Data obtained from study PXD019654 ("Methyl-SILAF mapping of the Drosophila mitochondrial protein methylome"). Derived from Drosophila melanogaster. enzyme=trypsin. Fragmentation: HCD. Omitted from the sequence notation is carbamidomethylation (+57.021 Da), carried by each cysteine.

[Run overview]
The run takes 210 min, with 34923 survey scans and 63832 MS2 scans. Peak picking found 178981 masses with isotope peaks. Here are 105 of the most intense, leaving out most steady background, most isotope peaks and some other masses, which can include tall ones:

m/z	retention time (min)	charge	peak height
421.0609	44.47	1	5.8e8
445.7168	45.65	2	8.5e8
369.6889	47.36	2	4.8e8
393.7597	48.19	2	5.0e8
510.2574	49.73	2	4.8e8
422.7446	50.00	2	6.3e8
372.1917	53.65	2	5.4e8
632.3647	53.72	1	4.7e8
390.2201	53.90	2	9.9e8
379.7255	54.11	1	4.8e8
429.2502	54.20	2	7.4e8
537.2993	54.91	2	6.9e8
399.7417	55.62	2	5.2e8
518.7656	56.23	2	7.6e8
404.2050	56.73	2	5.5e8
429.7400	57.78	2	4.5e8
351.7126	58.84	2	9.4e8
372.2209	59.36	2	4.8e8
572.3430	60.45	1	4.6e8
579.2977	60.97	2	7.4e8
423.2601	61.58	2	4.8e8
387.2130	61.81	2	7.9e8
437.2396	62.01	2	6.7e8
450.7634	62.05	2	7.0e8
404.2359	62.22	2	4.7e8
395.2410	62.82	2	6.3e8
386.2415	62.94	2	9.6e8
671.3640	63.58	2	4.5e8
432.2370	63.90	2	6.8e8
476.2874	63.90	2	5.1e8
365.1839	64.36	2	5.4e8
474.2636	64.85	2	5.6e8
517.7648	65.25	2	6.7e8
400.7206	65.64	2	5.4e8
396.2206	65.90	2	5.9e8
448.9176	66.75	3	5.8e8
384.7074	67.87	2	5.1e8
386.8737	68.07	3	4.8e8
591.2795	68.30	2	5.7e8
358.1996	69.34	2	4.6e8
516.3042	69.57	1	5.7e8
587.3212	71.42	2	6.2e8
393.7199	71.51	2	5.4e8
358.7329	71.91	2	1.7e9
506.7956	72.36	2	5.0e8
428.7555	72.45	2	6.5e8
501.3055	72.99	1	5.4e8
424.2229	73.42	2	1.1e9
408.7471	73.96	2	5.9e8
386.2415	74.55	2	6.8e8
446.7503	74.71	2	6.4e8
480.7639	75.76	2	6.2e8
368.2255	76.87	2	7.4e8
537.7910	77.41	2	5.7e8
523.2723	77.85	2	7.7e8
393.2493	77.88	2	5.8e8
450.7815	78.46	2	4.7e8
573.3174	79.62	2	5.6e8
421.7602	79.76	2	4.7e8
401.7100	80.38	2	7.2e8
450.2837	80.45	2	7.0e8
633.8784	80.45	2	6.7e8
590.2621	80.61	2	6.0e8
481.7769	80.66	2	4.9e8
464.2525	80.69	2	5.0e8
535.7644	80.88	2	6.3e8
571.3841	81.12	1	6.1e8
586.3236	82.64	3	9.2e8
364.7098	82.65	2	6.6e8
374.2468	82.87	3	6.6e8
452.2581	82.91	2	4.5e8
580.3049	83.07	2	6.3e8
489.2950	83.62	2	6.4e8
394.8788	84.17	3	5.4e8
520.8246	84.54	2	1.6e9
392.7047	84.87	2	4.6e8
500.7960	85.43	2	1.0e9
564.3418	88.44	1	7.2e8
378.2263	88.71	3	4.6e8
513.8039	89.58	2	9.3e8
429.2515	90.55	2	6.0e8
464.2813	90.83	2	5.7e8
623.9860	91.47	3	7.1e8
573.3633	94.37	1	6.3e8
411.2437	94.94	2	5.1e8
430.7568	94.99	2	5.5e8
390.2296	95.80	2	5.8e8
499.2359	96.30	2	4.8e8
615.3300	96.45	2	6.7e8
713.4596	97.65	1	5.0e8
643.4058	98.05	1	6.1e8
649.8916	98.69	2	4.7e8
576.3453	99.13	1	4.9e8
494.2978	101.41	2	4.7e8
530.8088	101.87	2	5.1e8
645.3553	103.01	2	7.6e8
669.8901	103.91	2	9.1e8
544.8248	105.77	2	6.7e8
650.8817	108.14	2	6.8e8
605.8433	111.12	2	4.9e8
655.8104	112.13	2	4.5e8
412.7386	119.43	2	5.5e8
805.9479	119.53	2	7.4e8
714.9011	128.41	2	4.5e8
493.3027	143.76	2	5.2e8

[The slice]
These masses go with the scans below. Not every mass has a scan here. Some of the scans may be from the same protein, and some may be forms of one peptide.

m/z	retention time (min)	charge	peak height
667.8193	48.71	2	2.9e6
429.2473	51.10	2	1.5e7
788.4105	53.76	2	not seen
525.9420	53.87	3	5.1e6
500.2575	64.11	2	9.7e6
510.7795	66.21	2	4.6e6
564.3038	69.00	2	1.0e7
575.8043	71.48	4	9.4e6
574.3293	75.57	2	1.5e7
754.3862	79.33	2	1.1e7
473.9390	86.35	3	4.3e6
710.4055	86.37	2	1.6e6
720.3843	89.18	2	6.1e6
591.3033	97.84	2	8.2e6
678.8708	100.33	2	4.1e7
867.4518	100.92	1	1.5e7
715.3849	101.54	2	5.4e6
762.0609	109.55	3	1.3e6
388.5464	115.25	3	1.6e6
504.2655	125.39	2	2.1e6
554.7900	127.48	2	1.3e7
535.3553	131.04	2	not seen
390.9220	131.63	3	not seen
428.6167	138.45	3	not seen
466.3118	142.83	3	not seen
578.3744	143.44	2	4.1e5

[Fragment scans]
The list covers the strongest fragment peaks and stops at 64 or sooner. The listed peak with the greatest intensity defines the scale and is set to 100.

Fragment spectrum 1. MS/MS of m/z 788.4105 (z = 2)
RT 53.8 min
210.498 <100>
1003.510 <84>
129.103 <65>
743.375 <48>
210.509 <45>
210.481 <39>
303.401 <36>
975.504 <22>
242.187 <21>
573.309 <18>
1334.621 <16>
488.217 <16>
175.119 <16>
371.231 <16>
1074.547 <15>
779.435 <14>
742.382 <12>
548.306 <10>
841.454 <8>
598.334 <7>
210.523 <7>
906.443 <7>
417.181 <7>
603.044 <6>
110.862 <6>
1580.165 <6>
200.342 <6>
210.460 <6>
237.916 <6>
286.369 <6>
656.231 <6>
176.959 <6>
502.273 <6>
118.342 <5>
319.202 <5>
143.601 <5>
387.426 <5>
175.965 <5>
Sequence: LKEMAPAATDTQTAK 0.99
Peak assignments:
129.103	y1-H2O
242.187	b2
319.202	y3
371.231	b3
502.273	b4
548.306	y5
573.309	b5
1003.510	y10
1074.547	y11
1334.621	y13

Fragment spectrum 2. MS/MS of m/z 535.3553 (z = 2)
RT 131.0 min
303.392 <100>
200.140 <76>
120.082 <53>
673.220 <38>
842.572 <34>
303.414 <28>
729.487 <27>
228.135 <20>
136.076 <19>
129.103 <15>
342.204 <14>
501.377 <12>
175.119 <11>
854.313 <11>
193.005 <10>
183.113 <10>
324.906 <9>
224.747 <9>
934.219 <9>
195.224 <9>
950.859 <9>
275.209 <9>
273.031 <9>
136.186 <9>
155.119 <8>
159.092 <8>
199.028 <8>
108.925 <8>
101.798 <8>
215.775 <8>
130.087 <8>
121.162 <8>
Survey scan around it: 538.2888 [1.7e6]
Sequence: NLLLDLLKK 0.99
Peak assignments:
129.103	y1-H2O
130.087	y1-NH3
200.140	a2
228.135	b2
275.209	y2
342.204	int(LLD)
501.377	y4
729.487	y6
842.572	y7

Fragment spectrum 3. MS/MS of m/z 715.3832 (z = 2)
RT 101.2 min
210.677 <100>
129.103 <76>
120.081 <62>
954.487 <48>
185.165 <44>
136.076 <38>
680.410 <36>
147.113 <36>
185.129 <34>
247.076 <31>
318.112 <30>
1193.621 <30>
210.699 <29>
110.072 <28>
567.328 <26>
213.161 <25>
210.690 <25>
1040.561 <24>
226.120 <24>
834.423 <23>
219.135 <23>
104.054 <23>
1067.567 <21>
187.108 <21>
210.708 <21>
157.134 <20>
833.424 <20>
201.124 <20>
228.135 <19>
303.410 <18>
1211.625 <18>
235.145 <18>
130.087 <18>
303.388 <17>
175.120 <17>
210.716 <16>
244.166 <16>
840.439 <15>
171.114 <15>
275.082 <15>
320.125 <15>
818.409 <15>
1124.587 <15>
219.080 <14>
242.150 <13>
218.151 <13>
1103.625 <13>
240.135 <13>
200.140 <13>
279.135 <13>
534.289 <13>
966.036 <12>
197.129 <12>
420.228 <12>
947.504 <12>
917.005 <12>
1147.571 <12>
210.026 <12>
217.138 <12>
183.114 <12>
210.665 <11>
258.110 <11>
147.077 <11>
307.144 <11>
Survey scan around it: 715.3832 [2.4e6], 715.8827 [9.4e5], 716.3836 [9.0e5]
Sequence: KGGPGGIICNIGSVT 0.99
Peak assignments:
201.124	y2-H2O
219.135	y2
226.120	b3-NH3
534.289	b11++
567.328	b7
680.410	b8
840.439	b9
954.487	b10
1067.567	b11
1124.587	b12
1193.621	b13-H2O
1211.625	b13

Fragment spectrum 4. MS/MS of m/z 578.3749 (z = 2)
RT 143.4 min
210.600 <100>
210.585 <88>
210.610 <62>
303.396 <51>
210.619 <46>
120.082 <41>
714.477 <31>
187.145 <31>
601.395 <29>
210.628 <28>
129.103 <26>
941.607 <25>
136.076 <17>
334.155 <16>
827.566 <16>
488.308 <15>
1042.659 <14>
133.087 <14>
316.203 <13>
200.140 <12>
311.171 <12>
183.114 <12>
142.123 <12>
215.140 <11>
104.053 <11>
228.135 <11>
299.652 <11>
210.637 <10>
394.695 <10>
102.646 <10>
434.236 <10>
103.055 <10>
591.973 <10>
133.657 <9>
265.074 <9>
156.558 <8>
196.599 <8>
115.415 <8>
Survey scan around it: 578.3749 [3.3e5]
Sequence: LTNLLLDLLK 0.99
Peak assignments:
129.103	y1-H2O
187.145	a2
215.140	b2
311.171	b3-H2O
488.308	y4
601.395	y5
714.477	y6
827.566	y7
941.607	y8
1042.659	y9

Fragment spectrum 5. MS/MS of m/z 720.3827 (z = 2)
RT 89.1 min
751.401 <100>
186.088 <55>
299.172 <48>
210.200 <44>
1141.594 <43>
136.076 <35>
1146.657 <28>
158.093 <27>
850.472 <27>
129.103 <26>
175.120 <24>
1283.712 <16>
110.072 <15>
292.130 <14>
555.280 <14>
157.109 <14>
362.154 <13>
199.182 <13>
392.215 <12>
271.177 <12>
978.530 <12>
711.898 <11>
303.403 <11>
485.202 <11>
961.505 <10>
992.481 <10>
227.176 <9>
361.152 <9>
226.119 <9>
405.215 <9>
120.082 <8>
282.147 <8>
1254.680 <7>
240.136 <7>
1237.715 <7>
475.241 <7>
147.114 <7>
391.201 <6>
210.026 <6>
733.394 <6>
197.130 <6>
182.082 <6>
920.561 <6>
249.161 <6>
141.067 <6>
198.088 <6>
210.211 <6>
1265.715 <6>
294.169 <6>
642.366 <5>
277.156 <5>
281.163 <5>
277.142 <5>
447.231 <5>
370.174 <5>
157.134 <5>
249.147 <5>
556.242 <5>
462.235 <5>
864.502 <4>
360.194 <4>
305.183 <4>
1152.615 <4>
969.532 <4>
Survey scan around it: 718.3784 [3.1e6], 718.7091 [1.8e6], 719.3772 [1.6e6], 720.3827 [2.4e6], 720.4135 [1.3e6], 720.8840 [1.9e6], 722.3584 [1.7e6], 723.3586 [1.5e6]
Sequence: NAIYQVPVYSGTK 0.99
Peak assignments:
129.103	y1-H2O
136.076	imm(Y)
147.114	y1
158.093	a2
186.088	b2
197.130	int(VP)
249.161	int(IY-CO)
271.177	a3
277.156	int(IY)
281.163	b3-H2O
282.147	b3-NH3
292.130	int(YQ)
299.172	b3
305.183	y3
360.194	int(PVY)
391.201	int(YQV)
392.215	y4
405.215	int(IYQ)
462.235	b4
555.280	y5
733.394	y7-H2O
751.401	y7
850.472	y8
961.505	y9-NH3
978.530	y9
1141.594	y10
1254.680	y11

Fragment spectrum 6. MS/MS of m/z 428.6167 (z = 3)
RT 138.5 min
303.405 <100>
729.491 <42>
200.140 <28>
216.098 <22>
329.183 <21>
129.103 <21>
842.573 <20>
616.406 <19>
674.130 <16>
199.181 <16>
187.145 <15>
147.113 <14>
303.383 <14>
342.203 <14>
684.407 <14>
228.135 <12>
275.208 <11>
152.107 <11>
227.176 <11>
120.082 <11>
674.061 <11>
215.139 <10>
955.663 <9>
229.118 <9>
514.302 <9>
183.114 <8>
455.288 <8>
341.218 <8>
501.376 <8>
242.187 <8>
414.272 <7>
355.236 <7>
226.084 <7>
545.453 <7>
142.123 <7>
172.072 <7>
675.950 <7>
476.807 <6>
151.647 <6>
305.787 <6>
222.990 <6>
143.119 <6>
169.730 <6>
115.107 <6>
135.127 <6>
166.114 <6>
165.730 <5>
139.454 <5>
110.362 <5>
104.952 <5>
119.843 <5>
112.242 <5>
Relative to scan 4, the neutral mass is about 128.09 Da heavier. The peaks in common include scan 4's b2. Shifted by that mass: scan 4's y4 to 616.406 (y5 here), y5 to 729.491 (y6 here), y6 to 842.573 (y7 here), y7 to 955.663 (y8 here).
Sequence: LTNLLLDLLKK 0.99
Peak assignments:
129.103	y1-H2O
147.113	y1
187.145	a2
215.139	b2
275.208	y2
329.183	b3
341.218	int(NLL)
342.203	int(LLD)
455.288	int(LLLD)
501.376	y4
616.406	y5
729.491	y6
842.573	y7
955.663	y8

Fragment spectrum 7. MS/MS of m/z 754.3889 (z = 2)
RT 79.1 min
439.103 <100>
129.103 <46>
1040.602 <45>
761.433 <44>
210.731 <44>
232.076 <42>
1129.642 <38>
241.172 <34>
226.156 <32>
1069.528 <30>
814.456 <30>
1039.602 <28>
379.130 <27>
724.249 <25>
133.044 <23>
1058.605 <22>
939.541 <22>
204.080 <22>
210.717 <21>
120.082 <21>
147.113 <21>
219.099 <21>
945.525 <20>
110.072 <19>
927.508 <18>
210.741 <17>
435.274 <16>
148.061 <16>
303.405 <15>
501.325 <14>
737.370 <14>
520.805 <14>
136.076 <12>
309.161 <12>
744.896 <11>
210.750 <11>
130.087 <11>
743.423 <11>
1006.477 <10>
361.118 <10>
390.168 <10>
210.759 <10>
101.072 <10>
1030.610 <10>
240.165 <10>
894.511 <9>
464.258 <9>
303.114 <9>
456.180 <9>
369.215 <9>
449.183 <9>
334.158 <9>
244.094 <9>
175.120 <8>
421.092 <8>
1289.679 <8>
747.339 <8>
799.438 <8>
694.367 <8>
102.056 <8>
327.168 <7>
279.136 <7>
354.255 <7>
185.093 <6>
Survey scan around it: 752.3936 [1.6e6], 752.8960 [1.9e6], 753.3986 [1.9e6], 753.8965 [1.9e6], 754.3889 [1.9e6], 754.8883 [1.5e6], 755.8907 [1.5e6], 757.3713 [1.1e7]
Sequence: LLAHPTQPSLACAE 0.99
Peak assignments:
101.072	imm(Q)
102.056	imm(E)
110.072	imm(H)
133.044	imm(C(cam))
148.061	y1
219.099	y2
303.114	int(ACA)
327.168	int(PTQ)
361.118	y3-H2O
369.215	int(PSLA)
379.130	y3
435.274	b4
464.258	b9-H2O++
520.805	b10-H2O++
743.423	b7-H2O
747.339	y7
761.433	b7
927.508	b9-H2O
945.525	b9
1030.610	a10
1040.602	b10-H2O
1058.605	b10
1129.642	b11
1289.679	b12

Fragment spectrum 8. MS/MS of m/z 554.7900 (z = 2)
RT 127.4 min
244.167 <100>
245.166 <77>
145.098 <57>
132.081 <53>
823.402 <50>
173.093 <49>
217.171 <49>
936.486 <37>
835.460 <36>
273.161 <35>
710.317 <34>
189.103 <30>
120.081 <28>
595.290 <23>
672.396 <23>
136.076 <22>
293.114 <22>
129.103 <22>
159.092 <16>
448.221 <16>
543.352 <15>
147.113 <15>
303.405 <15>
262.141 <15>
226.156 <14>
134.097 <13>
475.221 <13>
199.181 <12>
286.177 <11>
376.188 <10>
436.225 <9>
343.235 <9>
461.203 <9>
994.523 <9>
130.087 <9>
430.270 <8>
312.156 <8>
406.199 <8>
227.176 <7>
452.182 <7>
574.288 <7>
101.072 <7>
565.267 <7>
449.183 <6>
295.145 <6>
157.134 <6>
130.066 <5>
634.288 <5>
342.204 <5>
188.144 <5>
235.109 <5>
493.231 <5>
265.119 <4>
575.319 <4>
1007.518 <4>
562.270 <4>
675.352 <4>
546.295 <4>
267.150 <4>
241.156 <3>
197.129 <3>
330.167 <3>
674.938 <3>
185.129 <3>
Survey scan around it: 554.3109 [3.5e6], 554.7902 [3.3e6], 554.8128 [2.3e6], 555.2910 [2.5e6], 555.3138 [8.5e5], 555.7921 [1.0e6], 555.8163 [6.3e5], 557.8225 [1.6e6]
Sequence: TAILDFWDK 0.99
Peak assignments:
120.081	imm(F)
129.103	y1-H2O
130.087	y1-NH3
145.098	a2
147.113	y1
159.092	imm(W)
173.093	b2
262.141	y2
286.177	b3
342.204	int(ILD)
376.188	int(LDF)
448.221	y3
449.183	int(DFW)
562.270	int(LDFW)
595.290	y4
710.317	y5
823.402	y6
936.486	y7
1007.518	y8

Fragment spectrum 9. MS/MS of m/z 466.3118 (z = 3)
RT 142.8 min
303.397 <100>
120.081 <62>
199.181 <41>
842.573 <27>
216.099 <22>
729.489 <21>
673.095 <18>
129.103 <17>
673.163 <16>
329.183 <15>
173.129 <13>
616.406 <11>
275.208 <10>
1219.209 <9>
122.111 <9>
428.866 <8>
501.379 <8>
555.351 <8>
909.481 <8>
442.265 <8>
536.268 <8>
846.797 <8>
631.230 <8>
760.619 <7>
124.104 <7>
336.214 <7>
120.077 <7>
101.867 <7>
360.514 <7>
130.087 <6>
Relative to scan 6, the neutral mass is about 113.09 Da heavier. The peaks in common include scan 6's y2, y4, y5, y6 and y7. Moved by the same mass: that scan's b3 to 442.265 (b4 here).
Sequence: LLTNLLLDLLKK 0.99
Peak assignments:
129.103	y1-H2O
130.087	y1-NH3
199.181	a2
275.208	y2
329.183	int(LTN)
442.265	b4
501.379	y4
555.351	b5
616.406	y5
729.489	y6
842.573	y7

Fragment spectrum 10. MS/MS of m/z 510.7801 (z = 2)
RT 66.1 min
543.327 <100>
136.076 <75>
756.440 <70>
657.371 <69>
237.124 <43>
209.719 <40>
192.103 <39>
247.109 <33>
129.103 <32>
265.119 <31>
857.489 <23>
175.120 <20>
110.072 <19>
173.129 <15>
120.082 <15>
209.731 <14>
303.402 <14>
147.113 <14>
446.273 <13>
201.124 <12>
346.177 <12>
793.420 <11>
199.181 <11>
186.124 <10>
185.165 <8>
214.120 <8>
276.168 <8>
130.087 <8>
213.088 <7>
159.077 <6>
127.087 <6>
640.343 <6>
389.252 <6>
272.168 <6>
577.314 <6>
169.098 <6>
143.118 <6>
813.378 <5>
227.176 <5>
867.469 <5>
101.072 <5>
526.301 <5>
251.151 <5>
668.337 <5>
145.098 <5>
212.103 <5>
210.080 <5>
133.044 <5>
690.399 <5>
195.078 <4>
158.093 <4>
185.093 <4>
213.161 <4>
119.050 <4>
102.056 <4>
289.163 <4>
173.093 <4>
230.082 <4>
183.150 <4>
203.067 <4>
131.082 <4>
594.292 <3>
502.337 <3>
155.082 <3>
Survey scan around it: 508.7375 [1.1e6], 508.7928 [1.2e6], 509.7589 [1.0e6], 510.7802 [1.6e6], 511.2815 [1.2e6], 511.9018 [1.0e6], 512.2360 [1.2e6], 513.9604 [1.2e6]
Sequence: YTVNPGITR 0.99
Peak assignments:
127.087	int(PG-CO)
136.076	imm(Y)
155.082	int(PG)
158.093	y1-NH3
173.129	int(TV-CO)
175.120	y1
186.124	int(VN-CO)
201.124	int(TV)
212.103	int(NP)
214.120	int(VN)
237.124	a2
247.109	b2-H2O
265.119	b2
272.168	y5++
276.168	y2
346.177	b3-H2O
389.252	y3
446.273	y4
526.301	y5-NH3
543.327	y5
640.343	y6-NH3
657.371	y6
756.440	y7
857.489	y8

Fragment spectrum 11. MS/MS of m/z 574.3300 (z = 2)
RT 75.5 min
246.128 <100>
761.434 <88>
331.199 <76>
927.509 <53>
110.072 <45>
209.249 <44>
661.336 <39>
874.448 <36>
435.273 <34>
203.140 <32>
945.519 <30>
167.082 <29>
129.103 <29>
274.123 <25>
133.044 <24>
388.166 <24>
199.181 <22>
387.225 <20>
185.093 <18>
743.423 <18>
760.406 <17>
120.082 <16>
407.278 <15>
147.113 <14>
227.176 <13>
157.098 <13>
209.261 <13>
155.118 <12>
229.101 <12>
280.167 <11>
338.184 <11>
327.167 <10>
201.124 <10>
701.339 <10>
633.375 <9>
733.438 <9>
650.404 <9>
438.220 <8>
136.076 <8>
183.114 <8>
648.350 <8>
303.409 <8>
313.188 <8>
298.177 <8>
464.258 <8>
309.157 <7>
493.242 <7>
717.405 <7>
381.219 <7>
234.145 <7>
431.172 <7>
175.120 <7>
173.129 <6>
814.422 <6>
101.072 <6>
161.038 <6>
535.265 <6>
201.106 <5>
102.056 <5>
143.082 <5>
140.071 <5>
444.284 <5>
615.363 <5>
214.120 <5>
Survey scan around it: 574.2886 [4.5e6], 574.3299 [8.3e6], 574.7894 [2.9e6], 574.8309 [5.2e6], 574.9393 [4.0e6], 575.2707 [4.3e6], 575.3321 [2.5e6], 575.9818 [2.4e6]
Compared with scan 7, this peptide measures about 360.12 Da lighter. Recurring here: that scan's b4, b7 and b9. Moved by the same mass: that scan's y7 to 387.225 (y4 here).
Sequence: LLAHPTQPSLA 0.99
Peak assignments:
101.072	imm(Q)
110.072	imm(H)
199.181	a2
203.140	y2
227.176	b2
280.167	int(PSL-H2O)
298.177	int(PSL)
309.157	int(PTQ-H2O)
327.167	int(PTQ)
381.219	b7++
387.225	y4
407.278	a4
435.273	b4
464.258	b9-H2O++
615.363	b6-H2O
633.375	b6
733.438	a7
743.423	b7-H2O
761.434	b7
927.509	b9-H2O
945.519	b9

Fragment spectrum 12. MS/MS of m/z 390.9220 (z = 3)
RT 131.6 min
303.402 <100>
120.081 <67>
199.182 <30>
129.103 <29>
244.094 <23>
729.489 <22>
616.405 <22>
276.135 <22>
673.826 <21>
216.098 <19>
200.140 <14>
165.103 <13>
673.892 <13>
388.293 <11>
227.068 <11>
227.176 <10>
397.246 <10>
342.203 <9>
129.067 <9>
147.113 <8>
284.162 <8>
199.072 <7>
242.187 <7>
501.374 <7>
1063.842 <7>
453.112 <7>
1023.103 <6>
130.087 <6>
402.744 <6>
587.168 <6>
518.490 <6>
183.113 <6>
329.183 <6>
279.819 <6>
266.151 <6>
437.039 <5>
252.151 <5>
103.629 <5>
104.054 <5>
Relative to scan 2, the neutral mass is about 101.05 Da heavier. The peaks in common include that scan's y4 and y6. Shifted by that mass: scan 2's b2 to 329.183 (b3 here).
Sequence: TNLLLDLLKK 0.99
Peak assignments:
129.103	y1-H2O
130.087	y1-NH3
147.113	y1
199.072	b2-NH3
216.098	b2
329.183	b3
388.293	y3
501.374	y4
616.405	y5
729.489	y6

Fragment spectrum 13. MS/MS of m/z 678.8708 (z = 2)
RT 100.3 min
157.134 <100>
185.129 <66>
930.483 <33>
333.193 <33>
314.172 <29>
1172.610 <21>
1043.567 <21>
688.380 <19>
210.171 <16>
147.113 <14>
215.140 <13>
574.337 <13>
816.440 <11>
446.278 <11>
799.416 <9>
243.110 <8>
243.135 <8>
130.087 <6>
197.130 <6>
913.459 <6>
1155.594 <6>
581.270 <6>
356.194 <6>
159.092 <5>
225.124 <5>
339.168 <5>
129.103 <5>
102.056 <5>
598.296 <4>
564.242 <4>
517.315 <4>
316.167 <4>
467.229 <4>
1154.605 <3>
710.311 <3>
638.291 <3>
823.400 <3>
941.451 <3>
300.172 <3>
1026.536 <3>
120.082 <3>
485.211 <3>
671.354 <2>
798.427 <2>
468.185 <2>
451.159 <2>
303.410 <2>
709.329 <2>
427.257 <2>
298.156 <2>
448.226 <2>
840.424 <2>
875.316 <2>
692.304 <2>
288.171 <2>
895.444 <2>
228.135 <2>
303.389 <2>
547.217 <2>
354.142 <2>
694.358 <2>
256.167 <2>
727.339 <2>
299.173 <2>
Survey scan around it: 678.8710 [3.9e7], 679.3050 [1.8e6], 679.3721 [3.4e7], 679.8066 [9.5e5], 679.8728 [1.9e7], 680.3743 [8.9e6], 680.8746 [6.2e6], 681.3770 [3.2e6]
Sequence: AIELNQNGAIWK 0.99
Peak assignments:
102.056	imm(E)
129.103	y1-H2O
130.087	y1-NH3
147.113	y1
157.134	a2
159.092	imm(W)
185.129	b2
215.140	int(IE-CO)
225.124	int(IE-H2O)
228.135	int(LN)
243.110	int(NQ)
243.135	int(IE)
300.172	int(IW)
314.172	b3
316.167	y2-NH3
333.193	y2
356.194	int(LNQ)
427.257	b4
446.278	y3
517.315	y4
574.337	y5
671.354	y6-NH3
688.380	y6
799.416	y7-NH3
816.440	y7
823.400	b8-NH3
840.424	b8
913.459	y8-NH3
930.483	y8
1026.536	y9-NH3
1043.567	y9
1154.605	y10-H2O
1155.594	y10-NH3
1172.610	y10

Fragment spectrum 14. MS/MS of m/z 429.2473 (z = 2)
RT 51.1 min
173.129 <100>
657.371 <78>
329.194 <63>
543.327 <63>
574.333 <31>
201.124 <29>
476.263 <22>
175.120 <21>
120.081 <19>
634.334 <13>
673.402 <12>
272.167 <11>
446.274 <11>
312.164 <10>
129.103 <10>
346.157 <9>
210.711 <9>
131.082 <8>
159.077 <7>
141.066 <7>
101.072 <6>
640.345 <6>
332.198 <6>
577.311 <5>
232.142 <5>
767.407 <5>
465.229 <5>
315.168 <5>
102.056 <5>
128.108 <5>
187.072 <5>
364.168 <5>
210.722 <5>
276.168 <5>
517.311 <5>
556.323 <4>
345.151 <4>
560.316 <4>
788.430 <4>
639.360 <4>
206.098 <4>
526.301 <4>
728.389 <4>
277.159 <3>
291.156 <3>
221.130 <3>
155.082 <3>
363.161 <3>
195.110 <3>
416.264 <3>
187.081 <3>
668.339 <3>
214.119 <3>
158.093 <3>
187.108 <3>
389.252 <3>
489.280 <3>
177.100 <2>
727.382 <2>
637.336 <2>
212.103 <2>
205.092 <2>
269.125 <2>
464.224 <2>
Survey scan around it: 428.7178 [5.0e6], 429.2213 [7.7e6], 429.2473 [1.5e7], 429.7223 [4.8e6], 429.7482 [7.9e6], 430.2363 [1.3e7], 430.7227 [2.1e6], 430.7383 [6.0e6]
Compared with scan 10, the neutral mass is about 163.07 Da lighter. Recurring here: that scan's y1, y2, y3, y4, y5, y5++ and y6.
Sequence: TVNPGITR 0.99
Peak assignments:
155.082	int(PG)
158.093	y1-NH3
173.129	a2
175.120	y1
201.124	b2
212.103	int(NP)
214.119	int(VN)
269.125	int(NPG)
272.167	y5++
276.168	y2
315.168	b3
389.252	y3
446.274	y4
526.301	y5-NH3
543.327	y5
639.360	y6-H2O
640.345	y6-NH3
657.371	y6

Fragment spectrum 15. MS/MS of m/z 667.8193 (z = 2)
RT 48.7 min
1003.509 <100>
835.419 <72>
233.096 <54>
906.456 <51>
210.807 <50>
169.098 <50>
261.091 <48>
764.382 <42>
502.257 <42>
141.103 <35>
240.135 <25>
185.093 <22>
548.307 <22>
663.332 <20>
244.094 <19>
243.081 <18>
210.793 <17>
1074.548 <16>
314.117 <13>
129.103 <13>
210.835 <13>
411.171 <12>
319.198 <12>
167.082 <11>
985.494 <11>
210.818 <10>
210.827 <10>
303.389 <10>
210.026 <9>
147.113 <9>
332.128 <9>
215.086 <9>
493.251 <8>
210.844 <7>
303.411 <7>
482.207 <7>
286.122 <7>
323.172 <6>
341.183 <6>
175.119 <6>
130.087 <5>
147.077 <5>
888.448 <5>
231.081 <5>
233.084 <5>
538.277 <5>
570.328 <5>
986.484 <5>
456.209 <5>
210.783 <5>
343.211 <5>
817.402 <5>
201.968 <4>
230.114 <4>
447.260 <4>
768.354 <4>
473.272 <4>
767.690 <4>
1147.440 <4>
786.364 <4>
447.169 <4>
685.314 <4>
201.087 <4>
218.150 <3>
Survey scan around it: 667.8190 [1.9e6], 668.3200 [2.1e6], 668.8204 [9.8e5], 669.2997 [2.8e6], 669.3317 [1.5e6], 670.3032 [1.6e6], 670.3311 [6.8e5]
Relative to scan 1, this peptide measures about 241.18 Da lighter. Shared peaks include that scan's y3, y5, y10 and y11. Shifted by that mass: scan 1's b4 to 261.091 (b2 here), b5 to 332.128 (b3 here).
Sequence: EMAPAATDTQTAK 0.99
Peak assignments:
129.103	y1-H2O
130.087	y1-NH3
141.103	int(AP-CO)
147.113	y1
169.098	int(AP)
218.150	y2
230.114	int(TQ)
233.096	a2
240.135	int(APA)
243.081	b2-H2O
261.091	b2
314.117	b3-H2O
319.198	y3
332.128	b3
341.183	int(PAAT)
411.171	b4-H2O
447.260	y4
456.209	int(PAATD)
482.207	b5-H2O
493.251	y10-H2O++
502.257	y10++
548.307	y5
663.332	y6
764.382	y7
817.402	y8-H2O
835.419	y8
888.448	y9-H2O
906.456	y9
985.494	y10-H2O
986.484	y10-NH3
1003.509	y10
1074.548	y11

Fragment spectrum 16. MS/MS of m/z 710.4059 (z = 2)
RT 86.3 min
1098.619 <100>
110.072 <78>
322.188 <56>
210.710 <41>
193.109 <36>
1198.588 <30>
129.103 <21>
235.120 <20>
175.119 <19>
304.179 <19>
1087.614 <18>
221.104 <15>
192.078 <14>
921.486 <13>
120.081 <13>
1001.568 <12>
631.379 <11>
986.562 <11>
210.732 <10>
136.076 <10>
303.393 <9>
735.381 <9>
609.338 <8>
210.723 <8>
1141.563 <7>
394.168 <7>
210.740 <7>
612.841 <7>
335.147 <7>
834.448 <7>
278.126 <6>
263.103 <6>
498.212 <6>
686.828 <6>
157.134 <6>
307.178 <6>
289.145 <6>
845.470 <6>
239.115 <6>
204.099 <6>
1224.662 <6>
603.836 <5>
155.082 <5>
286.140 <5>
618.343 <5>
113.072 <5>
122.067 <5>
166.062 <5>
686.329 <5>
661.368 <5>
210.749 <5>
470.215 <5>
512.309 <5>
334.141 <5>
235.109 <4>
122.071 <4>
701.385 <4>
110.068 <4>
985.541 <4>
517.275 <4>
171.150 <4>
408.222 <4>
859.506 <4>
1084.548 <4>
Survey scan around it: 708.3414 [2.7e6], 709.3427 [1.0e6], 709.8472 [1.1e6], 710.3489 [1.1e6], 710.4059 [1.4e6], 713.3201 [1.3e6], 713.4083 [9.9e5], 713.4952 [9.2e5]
Sequence: ALHPGVVDTEIIR 0.99
Peak assignments:
110.072	imm(H)
155.082	int(PG)
157.134	a2
175.119	y1
235.120	int(HP)
304.179	b3-H2O
322.188	b3
609.338	y11-H2O++
618.343	y11++
631.379	y5
845.470	y7
1001.568	y9
1098.619	y10

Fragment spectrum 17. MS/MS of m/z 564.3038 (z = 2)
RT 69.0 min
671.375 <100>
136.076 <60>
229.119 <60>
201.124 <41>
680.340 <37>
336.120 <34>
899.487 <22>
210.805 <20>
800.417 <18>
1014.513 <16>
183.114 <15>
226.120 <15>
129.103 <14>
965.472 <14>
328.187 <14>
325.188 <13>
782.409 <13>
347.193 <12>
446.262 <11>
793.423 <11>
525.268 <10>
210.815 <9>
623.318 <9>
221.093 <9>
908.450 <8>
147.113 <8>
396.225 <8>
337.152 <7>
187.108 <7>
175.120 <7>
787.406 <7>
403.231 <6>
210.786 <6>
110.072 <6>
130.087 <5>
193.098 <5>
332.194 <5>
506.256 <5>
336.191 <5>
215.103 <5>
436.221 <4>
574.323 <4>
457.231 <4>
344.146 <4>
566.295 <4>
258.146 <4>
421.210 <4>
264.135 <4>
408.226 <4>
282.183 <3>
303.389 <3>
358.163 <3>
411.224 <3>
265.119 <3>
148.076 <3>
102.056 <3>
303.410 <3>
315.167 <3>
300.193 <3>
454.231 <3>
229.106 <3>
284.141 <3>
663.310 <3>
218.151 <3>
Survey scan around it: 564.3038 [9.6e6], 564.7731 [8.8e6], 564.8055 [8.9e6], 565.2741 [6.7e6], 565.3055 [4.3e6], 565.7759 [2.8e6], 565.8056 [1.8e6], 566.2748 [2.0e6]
Sequence: LDVEPQVAEK 0.99
Peak assignments:
102.056	imm(E)
129.103	y1-H2O
130.087	y1-NH3
147.113	y1
187.108	int(DV-CO)
201.124	a2
215.103	int(DV)
226.120	int(PQ)
229.119	b2
258.146	y2-H2O
300.193	a3
325.188	int(PQV)
328.187	b3
336.191	y6++
344.146	int(DVE)
347.193	y3
396.225	int(PQVA)
446.262	y4
454.231	int(VEPQ)
457.231	b4
525.268	int(PQVAE)
574.323	y5
671.375	y6
782.409	y7-H2O
800.417	y7
899.487	y8
1014.513	y9

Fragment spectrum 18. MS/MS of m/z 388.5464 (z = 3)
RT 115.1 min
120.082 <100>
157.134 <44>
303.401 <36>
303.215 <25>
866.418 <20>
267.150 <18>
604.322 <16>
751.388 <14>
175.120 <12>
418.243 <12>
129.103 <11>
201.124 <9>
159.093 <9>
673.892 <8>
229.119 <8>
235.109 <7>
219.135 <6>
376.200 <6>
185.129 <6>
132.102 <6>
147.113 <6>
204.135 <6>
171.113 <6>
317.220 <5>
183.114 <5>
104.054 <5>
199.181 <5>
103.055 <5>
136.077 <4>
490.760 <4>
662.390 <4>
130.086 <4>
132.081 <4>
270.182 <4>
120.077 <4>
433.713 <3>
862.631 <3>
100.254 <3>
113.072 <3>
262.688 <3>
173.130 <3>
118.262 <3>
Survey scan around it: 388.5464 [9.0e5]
Sequence: AILDFWDKR 0.99
Peak assignments:
120.082	imm(F)
157.134	a2
159.093	imm(W)
175.120	y1
185.129	b2
201.124	int(LD-CO)
229.119	int(LD)
303.215	y2
376.200	y5++
418.243	y3
433.713	y6++
604.322	y4
751.388	y5
866.418	y6

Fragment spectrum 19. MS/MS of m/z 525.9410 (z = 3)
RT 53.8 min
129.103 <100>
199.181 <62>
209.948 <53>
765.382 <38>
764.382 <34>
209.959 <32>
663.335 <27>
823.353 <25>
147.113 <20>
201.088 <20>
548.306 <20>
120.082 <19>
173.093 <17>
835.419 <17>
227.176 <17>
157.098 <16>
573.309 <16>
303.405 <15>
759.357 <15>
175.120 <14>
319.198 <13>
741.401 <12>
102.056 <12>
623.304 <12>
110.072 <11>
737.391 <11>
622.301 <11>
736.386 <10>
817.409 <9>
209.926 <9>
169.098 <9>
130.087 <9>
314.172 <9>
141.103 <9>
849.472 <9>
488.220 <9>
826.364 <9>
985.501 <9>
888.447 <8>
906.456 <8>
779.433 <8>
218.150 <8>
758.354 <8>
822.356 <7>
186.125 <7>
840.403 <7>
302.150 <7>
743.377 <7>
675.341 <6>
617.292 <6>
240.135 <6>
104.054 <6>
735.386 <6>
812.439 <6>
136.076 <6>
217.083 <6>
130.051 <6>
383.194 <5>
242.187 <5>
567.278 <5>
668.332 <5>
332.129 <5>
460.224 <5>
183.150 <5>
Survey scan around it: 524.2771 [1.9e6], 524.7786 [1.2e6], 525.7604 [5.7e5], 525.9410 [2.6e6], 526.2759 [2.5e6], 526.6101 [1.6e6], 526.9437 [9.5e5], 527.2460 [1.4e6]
The same neutral mass as scan 1, in a different charge state and at about the same time. Recurring here: scan 1's b2, b5, y3 and y5.
Sequence: LKEMAPAATDTQTAK 0.99
Peak assignments:
102.056	imm(E)
104.054	imm(M)
129.103	y1-H2O
130.087	y1-NH3
147.113	y1
218.150	y2
240.135	int(APA)
242.187	b2
319.198	y3
332.129	int(EMA)
460.224	int(KEMA)
548.306	y5
573.309	b5
663.335	y6
741.401	b7
764.382	y7
812.439	b8
817.409	y8-H2O
835.419	y8
888.447	y9-H2O
906.456	y9
985.501	y10-H2O

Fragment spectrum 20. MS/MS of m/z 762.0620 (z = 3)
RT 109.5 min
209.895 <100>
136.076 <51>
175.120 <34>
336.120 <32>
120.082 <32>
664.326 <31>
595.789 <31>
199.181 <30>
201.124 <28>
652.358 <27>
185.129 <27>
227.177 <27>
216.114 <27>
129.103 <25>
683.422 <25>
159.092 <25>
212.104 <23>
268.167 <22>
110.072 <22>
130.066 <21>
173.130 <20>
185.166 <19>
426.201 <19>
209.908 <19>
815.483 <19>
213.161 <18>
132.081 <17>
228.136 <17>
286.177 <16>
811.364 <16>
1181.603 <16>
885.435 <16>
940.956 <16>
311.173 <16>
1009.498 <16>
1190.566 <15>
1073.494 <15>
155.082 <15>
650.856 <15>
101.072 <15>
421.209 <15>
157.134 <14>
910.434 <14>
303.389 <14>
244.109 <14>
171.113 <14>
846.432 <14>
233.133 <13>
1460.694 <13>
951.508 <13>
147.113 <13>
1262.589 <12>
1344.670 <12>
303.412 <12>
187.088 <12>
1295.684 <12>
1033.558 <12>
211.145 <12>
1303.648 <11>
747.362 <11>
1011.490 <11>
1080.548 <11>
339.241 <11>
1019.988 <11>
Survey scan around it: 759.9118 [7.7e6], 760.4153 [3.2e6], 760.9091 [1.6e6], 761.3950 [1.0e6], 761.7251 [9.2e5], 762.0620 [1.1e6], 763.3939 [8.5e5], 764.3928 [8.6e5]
Sequence: IATVQPNVDYTECVEFLKR as its M+2 isotope 0.90
Peak assignments:
101.072	imm(Q)
120.082	imm(F)
136.076	imm(Y)
157.134	a2
175.120	y1
185.129	b2
268.167	b3-H2O
286.177	b3
311.173	int(PNV)
426.201	int(PNVD)
664.326	y10-NH3++
885.435	y14++
940.956	y15-NH3++
951.508	y7
1080.548	y8
1181.603	y9
1344.670	y10

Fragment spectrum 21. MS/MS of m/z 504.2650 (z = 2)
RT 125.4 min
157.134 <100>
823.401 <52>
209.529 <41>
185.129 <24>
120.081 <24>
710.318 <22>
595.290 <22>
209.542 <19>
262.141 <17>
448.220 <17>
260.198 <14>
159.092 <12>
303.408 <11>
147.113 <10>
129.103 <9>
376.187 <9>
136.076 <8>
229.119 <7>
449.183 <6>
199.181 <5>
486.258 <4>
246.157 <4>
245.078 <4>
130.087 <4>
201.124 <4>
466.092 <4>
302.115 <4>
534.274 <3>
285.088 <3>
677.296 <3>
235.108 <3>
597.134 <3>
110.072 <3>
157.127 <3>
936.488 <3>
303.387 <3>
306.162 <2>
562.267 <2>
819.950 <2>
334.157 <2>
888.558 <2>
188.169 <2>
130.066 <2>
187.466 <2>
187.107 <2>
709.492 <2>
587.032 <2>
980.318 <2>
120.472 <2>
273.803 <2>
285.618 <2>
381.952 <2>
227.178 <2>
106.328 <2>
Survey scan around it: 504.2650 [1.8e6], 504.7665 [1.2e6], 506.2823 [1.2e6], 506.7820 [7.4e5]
Relative to scan 8, this peptide measures about 101.05 Da lighter. The peaks in common include that scan's y1, y2, y3, y4, y5, y6 and y7. Shifted by that mass: that scan's b3 to 185.129 (b2 here).
Sequence: AILDFWDK 0.99
Peak assignments:
120.081	imm(F)
129.103	y1-H2O
130.087	y1-NH3
147.113	y1
157.134	a2
159.092	imm(W)
185.129	b2
199.181	int(IL-CO)
201.124	int(LD-CO)
227.178	int(IL)
229.119	int(LD)
262.141	y2
302.115	int(WD)
306.162	int(FW-CO)
334.157	int(FW)
376.187	int(LDF)
448.220	y3
449.183	int(DFW)
562.267	int(LDFW)
595.290	y4
710.318	y5
823.401	y6
936.488	y7

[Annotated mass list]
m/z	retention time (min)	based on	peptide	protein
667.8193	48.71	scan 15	EMAPAATDTQTAK	NADP-retinol dehydrogenase (Q7JUS1)
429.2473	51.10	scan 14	TVNPGITR	Adh
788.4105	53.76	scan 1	LKEMAPAATDTQTAK	NADP-retinol dehydrogenase (Q7JUS1)
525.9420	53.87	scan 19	LKEMAPAATDTQTAK	NADP-retinol dehydrogenase (Q7JUS1)
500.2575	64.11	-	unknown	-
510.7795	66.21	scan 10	YTVNPGITR	Adh
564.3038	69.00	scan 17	LDVEPQVAEK	Adh
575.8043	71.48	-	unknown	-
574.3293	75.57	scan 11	LLAHPTQPSLA	Adh
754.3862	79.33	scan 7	LLAHPTQPSLACAE	Adh
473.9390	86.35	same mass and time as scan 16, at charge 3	ALHPGVVDTEIIR	NADP-retinol dehydrogenase (Q7JUS1)
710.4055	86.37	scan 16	ALHPGVVDTEIIR	NADP-retinol dehydrogenase (Q7JUS1)
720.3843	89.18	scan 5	NAIYQVPVYSGTK	Adh
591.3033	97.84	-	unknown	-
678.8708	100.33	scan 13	AIELNQNGAIWK	Adh
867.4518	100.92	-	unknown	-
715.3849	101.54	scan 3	KGGPGGIICNIGSVT	Adh
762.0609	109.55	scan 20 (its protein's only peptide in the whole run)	IATVQPNVDYTECVEFLKR as its M+2 isotope	N-acyl-aliphatic-L-amino acid amidohydrolase (B7FNK6) (rests on one peptide)
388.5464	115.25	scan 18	AILDFWDKR	Adh
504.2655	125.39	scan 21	AILDFWDK	Adh
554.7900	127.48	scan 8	TAILDFWDK	Adh
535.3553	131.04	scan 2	NLLLDLLKK	NADP-retinol dehydrogenase (Q7JUS1)
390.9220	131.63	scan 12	TNLLLDLLKK	NADP-retinol dehydrogenase (Q7JUS1)
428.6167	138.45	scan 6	LTNLLLDLLKK	NADP-retinol dehydrogenase (Q7JUS1)
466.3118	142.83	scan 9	LLTNLLLDLLKK	NADP-retinol dehydrogenase (Q7JUS1)
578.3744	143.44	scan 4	LTNLLLDLLK	NADP-retinol dehydrogenase (Q7JUS1)

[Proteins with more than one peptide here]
- Scans 1, 2, 4, 6, 9, 12, 15, 16 and 19: 8 peptides of NADP-retinol dehydrogenase (CG30491;CG30495, Q7JUS1). These scans cover residues 159-170, 233-245 and 299-313 of its 331 residues.
- Scans 3, 5, 7, 8, 10, 11, 13, 14, 17, 18 and 21: 11 peptides of Alcohol dehydrogenase (Adh, P00334). These scans cover residues 118-142, 145-157, 179-187, 198-221 and 226-237 of its 256 residues.